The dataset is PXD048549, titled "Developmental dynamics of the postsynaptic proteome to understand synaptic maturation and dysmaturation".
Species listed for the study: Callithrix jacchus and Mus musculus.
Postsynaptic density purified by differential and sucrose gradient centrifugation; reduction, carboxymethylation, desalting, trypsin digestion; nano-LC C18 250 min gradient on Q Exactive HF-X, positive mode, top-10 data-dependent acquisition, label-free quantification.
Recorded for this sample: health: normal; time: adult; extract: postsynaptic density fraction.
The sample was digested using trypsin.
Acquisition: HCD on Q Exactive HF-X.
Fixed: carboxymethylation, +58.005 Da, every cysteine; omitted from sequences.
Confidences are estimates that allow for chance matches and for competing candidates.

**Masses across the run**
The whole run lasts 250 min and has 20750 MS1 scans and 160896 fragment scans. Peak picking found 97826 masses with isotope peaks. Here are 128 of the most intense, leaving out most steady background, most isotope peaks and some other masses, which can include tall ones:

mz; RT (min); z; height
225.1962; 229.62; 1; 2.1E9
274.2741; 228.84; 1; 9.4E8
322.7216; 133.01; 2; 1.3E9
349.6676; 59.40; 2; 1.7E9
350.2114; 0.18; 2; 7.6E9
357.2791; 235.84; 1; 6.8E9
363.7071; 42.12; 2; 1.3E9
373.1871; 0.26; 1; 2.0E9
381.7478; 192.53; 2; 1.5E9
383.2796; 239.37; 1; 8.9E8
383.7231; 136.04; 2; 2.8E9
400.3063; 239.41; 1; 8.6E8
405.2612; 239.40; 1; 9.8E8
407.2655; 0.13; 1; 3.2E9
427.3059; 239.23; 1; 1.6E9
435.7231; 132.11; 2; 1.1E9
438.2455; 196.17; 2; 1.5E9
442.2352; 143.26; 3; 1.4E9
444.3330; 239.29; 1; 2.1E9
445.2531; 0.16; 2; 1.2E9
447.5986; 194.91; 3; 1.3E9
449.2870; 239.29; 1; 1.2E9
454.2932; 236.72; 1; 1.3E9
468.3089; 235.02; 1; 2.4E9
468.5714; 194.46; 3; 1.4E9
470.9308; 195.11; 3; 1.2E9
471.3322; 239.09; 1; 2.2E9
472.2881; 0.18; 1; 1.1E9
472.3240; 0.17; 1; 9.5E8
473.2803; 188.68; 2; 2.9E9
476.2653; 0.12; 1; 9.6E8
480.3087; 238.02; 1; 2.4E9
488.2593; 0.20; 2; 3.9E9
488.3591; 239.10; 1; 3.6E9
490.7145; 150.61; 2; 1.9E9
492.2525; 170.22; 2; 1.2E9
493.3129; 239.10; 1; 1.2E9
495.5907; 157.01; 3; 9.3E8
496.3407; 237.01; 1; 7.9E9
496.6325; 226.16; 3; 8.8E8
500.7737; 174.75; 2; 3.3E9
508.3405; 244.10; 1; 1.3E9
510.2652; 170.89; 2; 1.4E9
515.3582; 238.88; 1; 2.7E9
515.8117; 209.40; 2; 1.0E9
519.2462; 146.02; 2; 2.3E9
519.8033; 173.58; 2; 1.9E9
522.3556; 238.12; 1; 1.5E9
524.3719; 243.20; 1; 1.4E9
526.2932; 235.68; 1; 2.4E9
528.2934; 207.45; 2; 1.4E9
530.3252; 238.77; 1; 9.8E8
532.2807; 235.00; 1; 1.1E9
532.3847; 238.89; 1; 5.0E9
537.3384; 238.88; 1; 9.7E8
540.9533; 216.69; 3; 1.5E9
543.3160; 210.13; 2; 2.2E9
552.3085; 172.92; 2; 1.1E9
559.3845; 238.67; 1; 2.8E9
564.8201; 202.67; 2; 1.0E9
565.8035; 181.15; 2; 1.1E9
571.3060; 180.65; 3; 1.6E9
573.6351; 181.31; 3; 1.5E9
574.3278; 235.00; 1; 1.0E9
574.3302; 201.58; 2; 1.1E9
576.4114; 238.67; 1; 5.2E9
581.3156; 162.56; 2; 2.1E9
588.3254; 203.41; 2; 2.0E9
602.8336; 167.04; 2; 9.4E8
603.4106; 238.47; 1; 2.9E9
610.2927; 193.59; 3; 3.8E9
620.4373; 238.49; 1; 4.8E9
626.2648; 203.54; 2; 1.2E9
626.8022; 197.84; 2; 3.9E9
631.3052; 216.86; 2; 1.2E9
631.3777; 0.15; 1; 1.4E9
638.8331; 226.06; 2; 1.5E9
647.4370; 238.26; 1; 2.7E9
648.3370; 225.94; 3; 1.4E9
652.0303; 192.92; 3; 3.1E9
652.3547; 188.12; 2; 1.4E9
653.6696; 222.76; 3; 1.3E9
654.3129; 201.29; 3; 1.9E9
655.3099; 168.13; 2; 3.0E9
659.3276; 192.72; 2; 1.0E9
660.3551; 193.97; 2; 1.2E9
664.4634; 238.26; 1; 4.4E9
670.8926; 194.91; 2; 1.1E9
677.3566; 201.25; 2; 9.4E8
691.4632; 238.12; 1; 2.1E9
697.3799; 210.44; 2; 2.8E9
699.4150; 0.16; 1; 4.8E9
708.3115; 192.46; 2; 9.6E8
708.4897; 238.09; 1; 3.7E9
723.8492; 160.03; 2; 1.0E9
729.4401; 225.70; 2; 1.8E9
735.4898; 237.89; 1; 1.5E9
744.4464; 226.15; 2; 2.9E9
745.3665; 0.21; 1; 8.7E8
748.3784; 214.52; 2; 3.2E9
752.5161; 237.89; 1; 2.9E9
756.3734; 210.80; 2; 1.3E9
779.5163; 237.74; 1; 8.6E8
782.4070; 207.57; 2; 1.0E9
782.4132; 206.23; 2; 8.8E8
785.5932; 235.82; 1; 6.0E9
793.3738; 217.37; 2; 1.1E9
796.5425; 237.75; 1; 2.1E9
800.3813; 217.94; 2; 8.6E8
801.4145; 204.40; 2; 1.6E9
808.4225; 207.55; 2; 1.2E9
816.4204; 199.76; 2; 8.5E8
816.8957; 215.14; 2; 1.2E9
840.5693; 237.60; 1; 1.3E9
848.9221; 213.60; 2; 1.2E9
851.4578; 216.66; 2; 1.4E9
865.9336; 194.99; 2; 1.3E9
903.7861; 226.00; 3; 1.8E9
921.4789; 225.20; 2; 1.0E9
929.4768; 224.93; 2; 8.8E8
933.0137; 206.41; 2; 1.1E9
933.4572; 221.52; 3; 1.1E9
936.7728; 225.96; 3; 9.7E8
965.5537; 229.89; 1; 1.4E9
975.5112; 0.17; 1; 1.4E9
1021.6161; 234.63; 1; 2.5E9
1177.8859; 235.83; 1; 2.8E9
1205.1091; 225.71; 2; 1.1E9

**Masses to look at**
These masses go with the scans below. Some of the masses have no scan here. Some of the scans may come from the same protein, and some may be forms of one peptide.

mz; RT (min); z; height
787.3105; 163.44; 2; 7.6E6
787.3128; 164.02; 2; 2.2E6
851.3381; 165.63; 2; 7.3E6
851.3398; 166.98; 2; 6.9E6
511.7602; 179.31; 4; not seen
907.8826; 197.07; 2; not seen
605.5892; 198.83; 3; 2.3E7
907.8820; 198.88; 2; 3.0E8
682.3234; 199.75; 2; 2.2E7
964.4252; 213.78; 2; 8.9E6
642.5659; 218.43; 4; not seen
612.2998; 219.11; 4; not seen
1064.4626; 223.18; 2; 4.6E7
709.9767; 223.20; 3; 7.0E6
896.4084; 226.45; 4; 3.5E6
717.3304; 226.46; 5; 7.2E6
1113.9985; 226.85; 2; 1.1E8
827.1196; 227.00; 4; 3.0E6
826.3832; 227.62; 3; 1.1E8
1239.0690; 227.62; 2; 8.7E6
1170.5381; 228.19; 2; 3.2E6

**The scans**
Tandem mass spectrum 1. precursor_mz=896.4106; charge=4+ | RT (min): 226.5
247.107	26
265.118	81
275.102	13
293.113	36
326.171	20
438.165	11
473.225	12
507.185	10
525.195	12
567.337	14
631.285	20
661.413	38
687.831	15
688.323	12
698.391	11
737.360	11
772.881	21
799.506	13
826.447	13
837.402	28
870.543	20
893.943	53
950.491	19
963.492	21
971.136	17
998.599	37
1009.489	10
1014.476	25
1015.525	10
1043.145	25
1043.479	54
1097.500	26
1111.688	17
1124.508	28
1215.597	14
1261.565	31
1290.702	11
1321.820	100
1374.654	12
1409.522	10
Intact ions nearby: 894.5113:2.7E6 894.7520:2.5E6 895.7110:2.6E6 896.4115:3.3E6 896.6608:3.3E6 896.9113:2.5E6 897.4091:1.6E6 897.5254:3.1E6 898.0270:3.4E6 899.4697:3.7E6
Interpretation: EYYSEADASHCIQQILEAVLHCHQMGVVHR (prob. 99%)
Peak annotations:
- a2+, 265.118
- b2-H2O+, 275.102
- b2+, 293.113
- b3-H2O+, 438.165
- b4-H2O+, 525.195
- y5+, 567.337
- y10++, 631.285
- y11++, 687.831
- y12++, 737.360
- y13++, 772.881
- y7+, 826.447
- y14++, 837.402
- y15++, 893.943
- y16++, 950.491
- y8+, 963.492
- y25+++, 971.136
- y27+++, 1043.145
- y27+++ 13C, 1043.479
- y28+++, 1097.500
- y9+, 1124.508
- y20++, 1215.597
- y10+, 1261.565
- y11+, 1374.654
- b12-H2O+, 1409.522

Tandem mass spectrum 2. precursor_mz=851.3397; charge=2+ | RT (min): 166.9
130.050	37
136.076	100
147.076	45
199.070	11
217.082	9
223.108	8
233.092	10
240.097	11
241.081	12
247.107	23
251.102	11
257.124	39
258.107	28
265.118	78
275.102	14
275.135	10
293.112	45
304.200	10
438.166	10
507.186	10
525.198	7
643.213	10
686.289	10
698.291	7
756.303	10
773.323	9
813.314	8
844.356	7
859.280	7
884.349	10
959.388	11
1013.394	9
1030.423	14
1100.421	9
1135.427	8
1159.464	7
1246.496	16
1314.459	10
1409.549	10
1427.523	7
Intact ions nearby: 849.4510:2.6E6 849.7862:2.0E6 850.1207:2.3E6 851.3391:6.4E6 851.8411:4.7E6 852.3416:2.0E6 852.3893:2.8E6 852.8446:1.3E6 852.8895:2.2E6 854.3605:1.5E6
Interpretation: EYYSEADASHCIQQ (prob. 99%)
Peak annotations:
- y1-NH3+, 130.050
- imm Y, 136.076
- y1+, 147.076
- internal SE-H2O, 199.070
- internal SE, 217.082
- internal YS-CO, 223.108
- internal YS-H2O, 233.092
- internal YS, 251.102
- y2-H2O+, 257.124
- y2-NH3+, 258.107
- a2+, 265.118
- b2-H2O+, 275.102
- y2+, 275.135
- b2+, 293.112
- b3-H2O+, 438.166
- b4-H2O+, 525.198
- y5+, 686.289
- y6-NH3+, 756.303
- y6+, 773.323
- y7+, 844.356
- y8+, 959.388
- y9-NH3+, 1013.394
- y9+, 1030.423
- b10-H2O+, 1135.427
- y10+, 1159.464
- y11+, 1246.496
- b11+, 1314.459
- y12+, 1409.549
- b12+, 1427.523

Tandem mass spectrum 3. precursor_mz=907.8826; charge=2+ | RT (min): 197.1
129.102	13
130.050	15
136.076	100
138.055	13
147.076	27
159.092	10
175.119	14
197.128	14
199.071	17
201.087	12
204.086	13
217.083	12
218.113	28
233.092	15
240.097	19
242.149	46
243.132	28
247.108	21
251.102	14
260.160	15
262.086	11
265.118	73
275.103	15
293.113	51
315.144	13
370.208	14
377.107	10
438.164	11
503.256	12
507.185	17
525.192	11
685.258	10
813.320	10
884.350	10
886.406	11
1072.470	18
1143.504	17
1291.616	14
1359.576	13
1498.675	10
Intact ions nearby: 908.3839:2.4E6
Relative to scan 2, the neutral mass is about 113.09 Da heavier. Recurring here: scan 2's b2+. Moved by the same mass: scan 2's y1+ to 260.160 (y2+ here), y6+ to 886.406 (y7+ here), y8+ to 1072.470 (y9+ here), y9+ to 1143.504 (y10+ here), y11+ to 1359.576 (y12+ here).
Interpretation: EYYSEADASHCIQQI (prob. 90%)
Peak annotations:
- imm Y, 136.076
- internal SE-H2O, 199.071
- internal EA, 201.087
- internal SE, 217.083
- internal YS-H2O, 233.092
- y2-H2O+, 242.149
- y2-NH3+, 243.132
- internal YS, 251.102
- y2+, 260.160
- a2+, 265.118
- b2-H2O+, 275.103
- b2+, 293.113
- y3-H2O+, 370.208
- b3-H2O+, 438.164
- b4-H2O+, 525.192
- y7+, 886.406
- y9+, 1072.470
- y10+, 1143.504
- y12+, 1359.576

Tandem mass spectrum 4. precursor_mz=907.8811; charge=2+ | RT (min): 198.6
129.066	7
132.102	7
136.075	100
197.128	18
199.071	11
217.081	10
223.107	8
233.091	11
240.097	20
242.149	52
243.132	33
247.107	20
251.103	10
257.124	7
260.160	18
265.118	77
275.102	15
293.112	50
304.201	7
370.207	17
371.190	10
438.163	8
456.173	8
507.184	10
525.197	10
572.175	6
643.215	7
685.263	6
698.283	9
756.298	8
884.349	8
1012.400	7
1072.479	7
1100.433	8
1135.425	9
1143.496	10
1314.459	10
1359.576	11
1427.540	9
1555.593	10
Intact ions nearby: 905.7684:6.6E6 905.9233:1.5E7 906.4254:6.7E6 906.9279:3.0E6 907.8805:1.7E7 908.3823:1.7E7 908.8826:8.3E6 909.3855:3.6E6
Same precursor as scan 3, but 2 min later. Shared peaks include that scan's b2+, y2+, y9+, y10+ and y12+.
Interpretation: EYYSEADASHCIQQI (prob. 99%)
Peak annotations:
- y1+, 132.102
- imm Y, 136.075
- internal SE-H2O, 199.071
- internal SE, 217.081
- internal YS-CO, 223.107
- internal YS-H2O, 233.091
- y2-H2O+, 242.149
- y2-NH3+, 243.132
- internal YS, 251.103
- internal QQ, 257.124
- y2+, 260.160
- a2+, 265.118
- b2-H2O+, 275.102
- b2+, 293.112
- y3-H2O+, 370.207
- y3-NH3+, 371.190
- b3-H2O+, 438.163
- b3+, 456.173
- b4-H2O+, 525.197
- y9+, 1072.479
- b10-H2O+, 1135.425
- y10+, 1143.496
- b11+, 1314.459
- y12+, 1359.576
- b12+, 1427.540
- b13+, 1555.593

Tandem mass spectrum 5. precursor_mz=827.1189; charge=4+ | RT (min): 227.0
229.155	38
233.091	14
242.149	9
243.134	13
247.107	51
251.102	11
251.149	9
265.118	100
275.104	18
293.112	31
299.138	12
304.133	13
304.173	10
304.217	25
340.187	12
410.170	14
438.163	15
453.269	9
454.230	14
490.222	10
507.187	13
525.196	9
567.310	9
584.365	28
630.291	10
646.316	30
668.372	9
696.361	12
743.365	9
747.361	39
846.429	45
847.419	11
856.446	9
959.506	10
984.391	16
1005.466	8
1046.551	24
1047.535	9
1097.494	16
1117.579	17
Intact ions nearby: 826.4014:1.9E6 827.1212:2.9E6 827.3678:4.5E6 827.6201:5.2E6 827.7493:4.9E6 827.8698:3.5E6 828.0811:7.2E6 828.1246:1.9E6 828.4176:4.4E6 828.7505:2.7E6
Against scan 1, the neutral mass is about 277.17 Da lighter. The peaks in common include scan 1's b2+. Shifted by that mass: scan 1's y10+ to 984.391 (y8+ here), y11+ to 1097.494 (y9+ here).
Interpretation: EYYSEADASHCIQQILEAVLHCHQM(+15.99)GVV (prob. 60%)
Peak annotations:
- a2+, 265.118
- b2-H2O+, 275.104
- b2+, 293.112
- internal M(+15.99)GV, 304.133
- b3-H2O+, 438.163
- b4-H2O+, 525.196
- y8+, 984.391
- y9+, 1097.494

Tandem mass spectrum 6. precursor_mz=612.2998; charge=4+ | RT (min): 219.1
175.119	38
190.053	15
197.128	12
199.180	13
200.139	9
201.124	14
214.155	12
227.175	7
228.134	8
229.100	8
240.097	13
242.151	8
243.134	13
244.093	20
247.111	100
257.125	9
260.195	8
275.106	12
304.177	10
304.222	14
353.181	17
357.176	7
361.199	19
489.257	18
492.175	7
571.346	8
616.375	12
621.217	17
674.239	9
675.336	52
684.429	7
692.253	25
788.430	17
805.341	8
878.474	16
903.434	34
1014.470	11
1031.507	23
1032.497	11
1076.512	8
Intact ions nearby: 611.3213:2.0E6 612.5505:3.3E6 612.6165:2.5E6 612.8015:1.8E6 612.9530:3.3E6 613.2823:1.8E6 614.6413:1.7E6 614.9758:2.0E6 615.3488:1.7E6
Interpretation: not identified

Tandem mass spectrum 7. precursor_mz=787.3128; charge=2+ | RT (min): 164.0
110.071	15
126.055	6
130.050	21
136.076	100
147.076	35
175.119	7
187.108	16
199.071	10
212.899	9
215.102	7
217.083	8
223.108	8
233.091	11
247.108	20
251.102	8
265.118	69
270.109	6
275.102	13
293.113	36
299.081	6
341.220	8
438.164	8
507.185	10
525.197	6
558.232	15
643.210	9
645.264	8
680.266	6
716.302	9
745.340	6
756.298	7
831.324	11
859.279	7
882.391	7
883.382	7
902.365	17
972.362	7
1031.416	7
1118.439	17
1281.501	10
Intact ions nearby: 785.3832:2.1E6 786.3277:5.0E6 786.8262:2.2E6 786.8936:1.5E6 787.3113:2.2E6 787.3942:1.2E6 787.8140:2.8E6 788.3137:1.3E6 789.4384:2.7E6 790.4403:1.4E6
Against scan 2, the neutral mass is about 128.05 Da lighter. The peaks in common include scan 2's b2+ and y1+. Shifted by that mass: that scan's y5+ to 558.232 (y4+ here), y6+ to 645.264 (y5+ here), y7+ to 716.302 (y6+ here), y8+ to 831.324 (y7+ here), y9+ to 902.365 (y8+ here).
Interpretation: EYYSEADASHCIQ (prob. 99%)
Peak annotations:
- imm H, 110.071
- y1-NH3+, 130.050
- imm Y, 136.076
- y1+, 147.076
- internal SE-H2O, 199.071
- internal SE, 217.083
- internal YS-CO, 223.108
- internal YS-H2O, 233.091
- internal YS, 251.102
- a2+, 265.118
- b2-H2O+, 275.102
- b2+, 293.113
- internal HC, 299.081
- b3-H2O+, 438.164
- b4-H2O+, 525.197
- y4+, 558.232
- y5+, 645.264
- y6+, 716.302
- y7+, 831.324
- y8+, 902.365
- y9+, 1031.416
- y10+, 1118.439
- y11+, 1281.501

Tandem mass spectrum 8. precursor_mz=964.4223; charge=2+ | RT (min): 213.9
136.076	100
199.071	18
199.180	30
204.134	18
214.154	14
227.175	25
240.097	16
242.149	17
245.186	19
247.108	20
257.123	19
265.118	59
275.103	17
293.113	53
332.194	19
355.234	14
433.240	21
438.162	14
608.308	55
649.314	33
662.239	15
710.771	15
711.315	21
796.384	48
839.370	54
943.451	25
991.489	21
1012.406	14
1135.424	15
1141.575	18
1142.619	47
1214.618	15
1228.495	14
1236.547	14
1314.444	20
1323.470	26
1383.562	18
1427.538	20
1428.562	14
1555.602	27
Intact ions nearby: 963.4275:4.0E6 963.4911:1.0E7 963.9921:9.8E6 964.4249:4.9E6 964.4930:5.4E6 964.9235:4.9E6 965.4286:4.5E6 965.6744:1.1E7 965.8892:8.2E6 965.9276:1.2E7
Relative to scan 4, the neutral mass is about 113.08 Da heavier. Recurring here: that scan's b2+, b12+ and b13+. Moved by the same mass: that scan's y1+ to 245.186 (y2+ here).
Interpretation: EYYSEADASHCIQQIL (prob. 90%)
Peak annotations:
- imm Y, 136.076
- y2-H2O+, 227.175
- y2+, 245.186
- a2+, 265.118
- b2-H2O+, 275.103
- b2+, 293.113
- y3-H2O+, 355.234
- b3-H2O+, 438.162
- b10-H2O+, 1135.424
- b12+, 1427.538
- b13+, 1555.602

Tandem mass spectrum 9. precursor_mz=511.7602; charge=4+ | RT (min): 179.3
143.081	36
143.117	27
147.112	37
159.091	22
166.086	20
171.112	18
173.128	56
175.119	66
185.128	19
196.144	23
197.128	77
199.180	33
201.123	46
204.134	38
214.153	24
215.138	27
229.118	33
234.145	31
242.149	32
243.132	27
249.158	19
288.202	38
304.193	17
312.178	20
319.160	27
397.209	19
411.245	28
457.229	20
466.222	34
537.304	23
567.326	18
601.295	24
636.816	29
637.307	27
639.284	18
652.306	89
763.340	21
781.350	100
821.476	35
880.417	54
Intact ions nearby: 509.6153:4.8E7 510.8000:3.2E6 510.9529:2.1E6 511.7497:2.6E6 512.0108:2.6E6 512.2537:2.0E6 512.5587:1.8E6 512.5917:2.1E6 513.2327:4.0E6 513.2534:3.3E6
Interpretation: QILEAVLHCHQM(+15.99)GVVHR (prob. 90%)
Peak annotations:
- y1+, 175.119
- a2+, 214.153
- b2+, 242.149
- y2+, 312.178
- y3+, 411.245
- b5-H2O+, 537.304
- y10++, 639.284

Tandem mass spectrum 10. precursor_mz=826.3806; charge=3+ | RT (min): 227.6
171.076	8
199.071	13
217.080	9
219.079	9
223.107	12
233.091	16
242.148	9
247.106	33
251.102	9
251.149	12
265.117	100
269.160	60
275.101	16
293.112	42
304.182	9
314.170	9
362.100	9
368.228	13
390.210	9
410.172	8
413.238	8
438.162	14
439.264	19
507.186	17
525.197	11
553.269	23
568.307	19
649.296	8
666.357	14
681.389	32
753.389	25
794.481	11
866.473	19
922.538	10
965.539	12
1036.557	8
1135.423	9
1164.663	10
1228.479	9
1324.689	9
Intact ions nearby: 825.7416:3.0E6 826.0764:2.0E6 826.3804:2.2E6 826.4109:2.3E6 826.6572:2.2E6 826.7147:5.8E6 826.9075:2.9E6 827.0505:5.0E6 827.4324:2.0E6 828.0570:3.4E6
Compared with scan 4, this peptide measures about 662.37 Da heavier. The peaks in common include scan 4's b2+. Shifted by that mass: that scan's y1+ to 794.481 (y7+ here), y2+ to 922.538 (y8+ here).
Interpretation: EYYSEADASHCIQQILEAVLH (prob. 90%)
Peak annotations:
- internal SE-H2O, 199.071
- internal SE, 217.080
- internal YS-CO, 223.107
- internal YS-H2O, 233.091
- internal IQ, 242.148
- internal YS, 251.102
- y2-H2O+, 251.149
- a2+, 265.117
- y2+, 269.160
- b2-H2O+, 275.101
- b2+, 293.112
- internal LEA, 314.170
- y3+, 368.228
- internal LEAV, 413.238
- b3-H2O+, 438.162
- y4+, 439.264
- b4-H2O+, 525.197
- y5+, 568.307
- y6+, 681.389
- y7+, 794.481
- y8+, 922.538
- b10-H2O+, 1135.423
- y11+, 1324.689

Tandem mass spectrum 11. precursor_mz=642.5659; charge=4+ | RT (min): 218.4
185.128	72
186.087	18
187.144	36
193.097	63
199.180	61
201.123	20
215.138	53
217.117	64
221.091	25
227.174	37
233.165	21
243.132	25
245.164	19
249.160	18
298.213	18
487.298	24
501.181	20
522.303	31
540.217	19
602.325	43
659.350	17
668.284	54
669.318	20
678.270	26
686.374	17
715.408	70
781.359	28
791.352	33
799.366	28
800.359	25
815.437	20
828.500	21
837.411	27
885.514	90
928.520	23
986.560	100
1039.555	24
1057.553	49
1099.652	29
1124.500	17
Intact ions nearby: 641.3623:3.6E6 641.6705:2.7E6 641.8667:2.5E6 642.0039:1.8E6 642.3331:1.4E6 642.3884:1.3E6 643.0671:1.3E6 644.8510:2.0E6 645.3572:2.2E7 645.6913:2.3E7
Interpretation: HCIQQILEAVLHCHQMGVVHR (prob. 50%)
Peak annotations:
- b4+, 540.217
- b5+, 668.284
- b6+, 781.359
- y14++, 837.411
- y9+, 1124.500

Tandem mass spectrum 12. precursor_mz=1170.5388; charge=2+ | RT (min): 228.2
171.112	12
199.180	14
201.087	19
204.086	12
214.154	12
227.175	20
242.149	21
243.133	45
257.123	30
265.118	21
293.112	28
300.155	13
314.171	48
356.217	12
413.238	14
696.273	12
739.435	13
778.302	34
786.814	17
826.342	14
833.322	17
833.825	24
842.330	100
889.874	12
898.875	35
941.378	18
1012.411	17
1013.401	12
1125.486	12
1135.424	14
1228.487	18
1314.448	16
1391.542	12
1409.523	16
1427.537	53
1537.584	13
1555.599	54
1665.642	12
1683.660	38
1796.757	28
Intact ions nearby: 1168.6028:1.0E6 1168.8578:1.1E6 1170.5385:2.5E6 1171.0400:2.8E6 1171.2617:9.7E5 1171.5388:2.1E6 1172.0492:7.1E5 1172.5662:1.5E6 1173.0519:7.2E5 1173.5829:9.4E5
Compared with scan 8, the neutral mass is about 412.23 Da heavier. The peaks in common include that scan's b2+, b12+ and b13+.
Interpretation: EYYSEADASHCIQQILEAVL (prob. 90%)
Peak annotations:
- internal AV, 171.112
- internal IL-CO, 199.180
- internal EA, 201.087
- internal IQ-CO, 214.154
- internal IL, 227.175
- internal IQ, 242.149
- internal LE, 243.133
- internal QQ, 257.123
- a2+, 265.118
- b2+, 293.112
- internal EAV, 300.155
- internal LEA, 314.171
- internal ILE, 356.217
- y4-H2O+, 413.238
- b13++, 778.302
- b14-H2O++, 833.322
- b14-NH3++, 833.825
- b14++, 842.330
- b15-H2O++, 889.874
- b15++, 898.875
- b10-H2O+, 1135.424
- b11+, 1314.448
- b12-H2O+, 1409.523
- b12+, 1427.537
- b13-H2O+, 1537.584
- b13+, 1555.599
- b14-H2O+, 1665.642
- b14+, 1683.660

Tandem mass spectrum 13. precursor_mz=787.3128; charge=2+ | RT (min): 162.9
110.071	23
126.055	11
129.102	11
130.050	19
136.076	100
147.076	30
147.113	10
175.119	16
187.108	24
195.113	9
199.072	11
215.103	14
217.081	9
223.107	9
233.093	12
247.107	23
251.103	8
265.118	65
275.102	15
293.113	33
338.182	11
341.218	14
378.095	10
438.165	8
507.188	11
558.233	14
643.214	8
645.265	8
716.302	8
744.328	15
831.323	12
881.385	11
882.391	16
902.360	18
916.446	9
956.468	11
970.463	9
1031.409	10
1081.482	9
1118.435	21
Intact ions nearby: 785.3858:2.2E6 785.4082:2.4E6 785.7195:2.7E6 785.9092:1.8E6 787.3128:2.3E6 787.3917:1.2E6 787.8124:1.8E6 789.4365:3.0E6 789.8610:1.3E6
Same precursor as scan 7. The peaks in common include that scan's y1+, y4+, y5+, y6+, y7+, y8+, y9+ and y10+.
Interpretation: EYYSEADASHCIQ (prob. 99%)
Peak annotations:
- imm H, 110.071
- y1-NH3+, 130.050
- imm Y, 136.076
- y1+, 147.076
- internal SE-H2O, 199.072
- internal SE, 217.081
- internal YS-CO, 223.107
- internal YS-H2O, 233.093
- internal YS, 251.103
- a2+, 265.118
- b2-H2O+, 275.102
- b2+, 293.113
- b3-H2O+, 438.165
- y4+, 558.233
- y5+, 645.265
- y6+, 716.302
- y7+, 831.323
- y8+, 902.360
- y9+, 1031.409
- y10+, 1118.435

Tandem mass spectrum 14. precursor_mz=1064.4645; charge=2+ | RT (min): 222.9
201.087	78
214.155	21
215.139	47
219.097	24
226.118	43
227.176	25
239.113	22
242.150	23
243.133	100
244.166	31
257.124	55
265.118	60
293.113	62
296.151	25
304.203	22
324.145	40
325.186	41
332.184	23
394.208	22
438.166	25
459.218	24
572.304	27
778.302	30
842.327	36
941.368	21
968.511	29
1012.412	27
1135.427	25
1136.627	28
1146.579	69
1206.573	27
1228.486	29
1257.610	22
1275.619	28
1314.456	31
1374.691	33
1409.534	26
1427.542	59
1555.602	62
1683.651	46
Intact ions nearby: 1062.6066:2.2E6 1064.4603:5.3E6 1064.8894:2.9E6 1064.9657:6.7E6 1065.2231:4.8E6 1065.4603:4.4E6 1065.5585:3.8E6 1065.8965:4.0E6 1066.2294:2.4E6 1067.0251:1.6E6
Relative to scan 8, the neutral mass is about 200.08 Da heavier. Recurring here: that scan's b2+, b12+ and b13+.
Interpretation: EYYSEADASHCIQQILEA (prob. 90%)
Peak annotations:
- y2-H2O+, 201.087
- y2+, 219.097
- a2+, 265.118
- b2+, 293.113
- y3+, 332.184
- b3-H2O+, 438.166
- b13++, 778.302
- b14++, 842.327
- b10-H2O+, 1135.427
- b11+, 1314.456
- b12-H2O+, 1409.534
- b12+, 1427.542
- b13+, 1555.602
- b14+, 1683.651

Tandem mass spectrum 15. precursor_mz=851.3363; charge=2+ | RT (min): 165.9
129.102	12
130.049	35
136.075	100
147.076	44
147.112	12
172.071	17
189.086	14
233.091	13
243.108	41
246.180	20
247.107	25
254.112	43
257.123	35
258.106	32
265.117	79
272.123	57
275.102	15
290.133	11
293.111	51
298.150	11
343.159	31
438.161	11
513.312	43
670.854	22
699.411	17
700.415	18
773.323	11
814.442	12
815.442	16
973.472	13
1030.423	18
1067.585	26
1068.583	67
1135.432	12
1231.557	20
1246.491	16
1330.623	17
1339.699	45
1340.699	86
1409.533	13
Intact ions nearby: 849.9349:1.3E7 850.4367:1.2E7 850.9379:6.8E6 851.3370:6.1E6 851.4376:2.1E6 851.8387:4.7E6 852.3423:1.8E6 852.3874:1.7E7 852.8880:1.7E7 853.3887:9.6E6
The same precursor as scan 2. The peaks in common include that scan's b2+, y1+, y6+, y9+ and y11+.
Interpretation: EYYSEADASHCIQQ (prob. 90%)
Peak annotations:
- y1-NH3+, 130.049
- imm Y, 136.075
- y1+, 147.076
- y2-H2O+, 257.123
- y2-NH3+, 258.106
- a2+, 265.117
- b2-H2O+, 275.102
- b2+, 293.111
- b3-H2O+, 438.161
- y6+, 773.323
- y9+, 1030.423
- b10-H2O+, 1135.432
- y11+, 1246.491
- b12-H2O+, 1409.533

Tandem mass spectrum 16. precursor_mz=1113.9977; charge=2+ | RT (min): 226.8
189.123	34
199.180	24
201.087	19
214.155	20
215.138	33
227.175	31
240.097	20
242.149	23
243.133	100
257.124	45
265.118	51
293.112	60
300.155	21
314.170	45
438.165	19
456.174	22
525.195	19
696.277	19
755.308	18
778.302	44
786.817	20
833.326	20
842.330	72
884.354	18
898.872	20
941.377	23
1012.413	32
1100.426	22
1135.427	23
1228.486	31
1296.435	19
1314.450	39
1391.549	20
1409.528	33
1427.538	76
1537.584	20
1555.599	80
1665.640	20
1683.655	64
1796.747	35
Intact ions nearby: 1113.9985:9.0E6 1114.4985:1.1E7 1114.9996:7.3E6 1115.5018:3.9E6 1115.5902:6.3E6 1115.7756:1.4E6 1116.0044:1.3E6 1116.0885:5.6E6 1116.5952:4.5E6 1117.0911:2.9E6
Relative to scan 14, this peptide measures about 99.07 Da heavier. Recurring here: that scan's b2+, b11+, b12+, b13+, b13++, b14+ and b14++.
Interpretation: EYYSEADASHCIQQILEAV (prob. 90%)
Peak annotations:
- y2+, 189.123
- internal IL-CO, 199.180
- internal EA, 201.087
- internal IQ-CO, 214.155
- internal LE-CO, 215.138
- internal IL, 227.175
- internal IQ, 242.149
- internal LE, 243.133
- internal QQ, 257.124
- a2+, 265.118
- b2+, 293.112
- y3-H2O+, 300.155
- internal LEA, 314.170
- b3-H2O+, 438.165
- b3+, 456.174
- b4-H2O+, 525.195
- b13++, 778.302
- b14-H2O++, 833.326
- b14++, 842.330
- b15++, 898.872
- b10-H2O+, 1135.427
- b11-H2O+, 1296.435
- b11+, 1314.450
- b12-H2O+, 1409.528
- b12+, 1427.538
- b13-H2O+, 1537.584
- b13+, 1555.599
- b14-H2O+, 1665.640
- b14+, 1683.655
- b15+, 1796.747

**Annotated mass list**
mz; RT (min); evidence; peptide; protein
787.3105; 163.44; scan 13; EYYSEADASHCIQ; CAMK2A (or a close relative)
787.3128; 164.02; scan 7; EYYSEADASHCIQ; CAMK2A (or a close relative)
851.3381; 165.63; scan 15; EYYSEADASHCIQQ; CAMK2A (or a close relative)
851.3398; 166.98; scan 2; EYYSEADASHCIQQ; CAMK2A (or a close relative)
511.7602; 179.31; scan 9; QILEAVLHCHQM(+15.99)GVVHR; CAMK2A (or a close relative)
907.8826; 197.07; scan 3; EYYSEADASHCIQQI; CAMK2A (or a close relative)
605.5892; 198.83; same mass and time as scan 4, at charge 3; EYYSEADASHCIQQI; CAMK2A (or a close relative)
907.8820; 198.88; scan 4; EYYSEADASHCIQQI; CAMK2A (or a close relative)
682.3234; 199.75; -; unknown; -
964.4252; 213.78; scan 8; EYYSEADASHCIQQIL; CAMK2A (or a close relative)
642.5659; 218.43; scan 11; HCIQQILEAVLHCHQMGVVHR (uncertain); CAMK2A (or a close relative), if the peptide is right
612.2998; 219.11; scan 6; unknown; -
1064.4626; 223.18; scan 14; EYYSEADASHCIQQILEA; CAMK2A (or a close relative)
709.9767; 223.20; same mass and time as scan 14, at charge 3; EYYSEADASHCIQQILEA; CAMK2A (or a close relative)
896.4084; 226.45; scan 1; EYYSEADASHCIQQILEAVLHCHQMGVVHR; CAMK2A (or a close relative)
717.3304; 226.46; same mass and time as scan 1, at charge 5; EYYSEADASHCIQQILEAVLHCHQMGVVHR; CAMK2A (or a close relative)
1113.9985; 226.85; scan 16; EYYSEADASHCIQQILEAV; CAMK2A (or a close relative)
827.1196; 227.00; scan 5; EYYSEADASHCIQQILEAVLHCHQM(+15.99)GVV (uncertain); CAMK2A (or a close relative), if the peptide is right
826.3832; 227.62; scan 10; EYYSEADASHCIQQILEAVLH; CAMK2A (or a close relative)
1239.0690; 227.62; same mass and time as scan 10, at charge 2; EYYSEADASHCIQQILEAVLH; CAMK2A (or a close relative)
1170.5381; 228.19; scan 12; EYYSEADASHCIQQILEAVL; CAMK2A (or a close relative)

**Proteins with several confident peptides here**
- Scans 1, 2, 3, 4, 7, 8, 9, 10, 12, 13, 14, 15 and 16: 10 peptides of calcium/calmodulin-dependent protein kinase (CAMK2A, A0A5F4WBQ7). These scans cover residues 230-259 of its 614 residues. Each could also come from a close relative. Scans 5 and 11 may belong here too.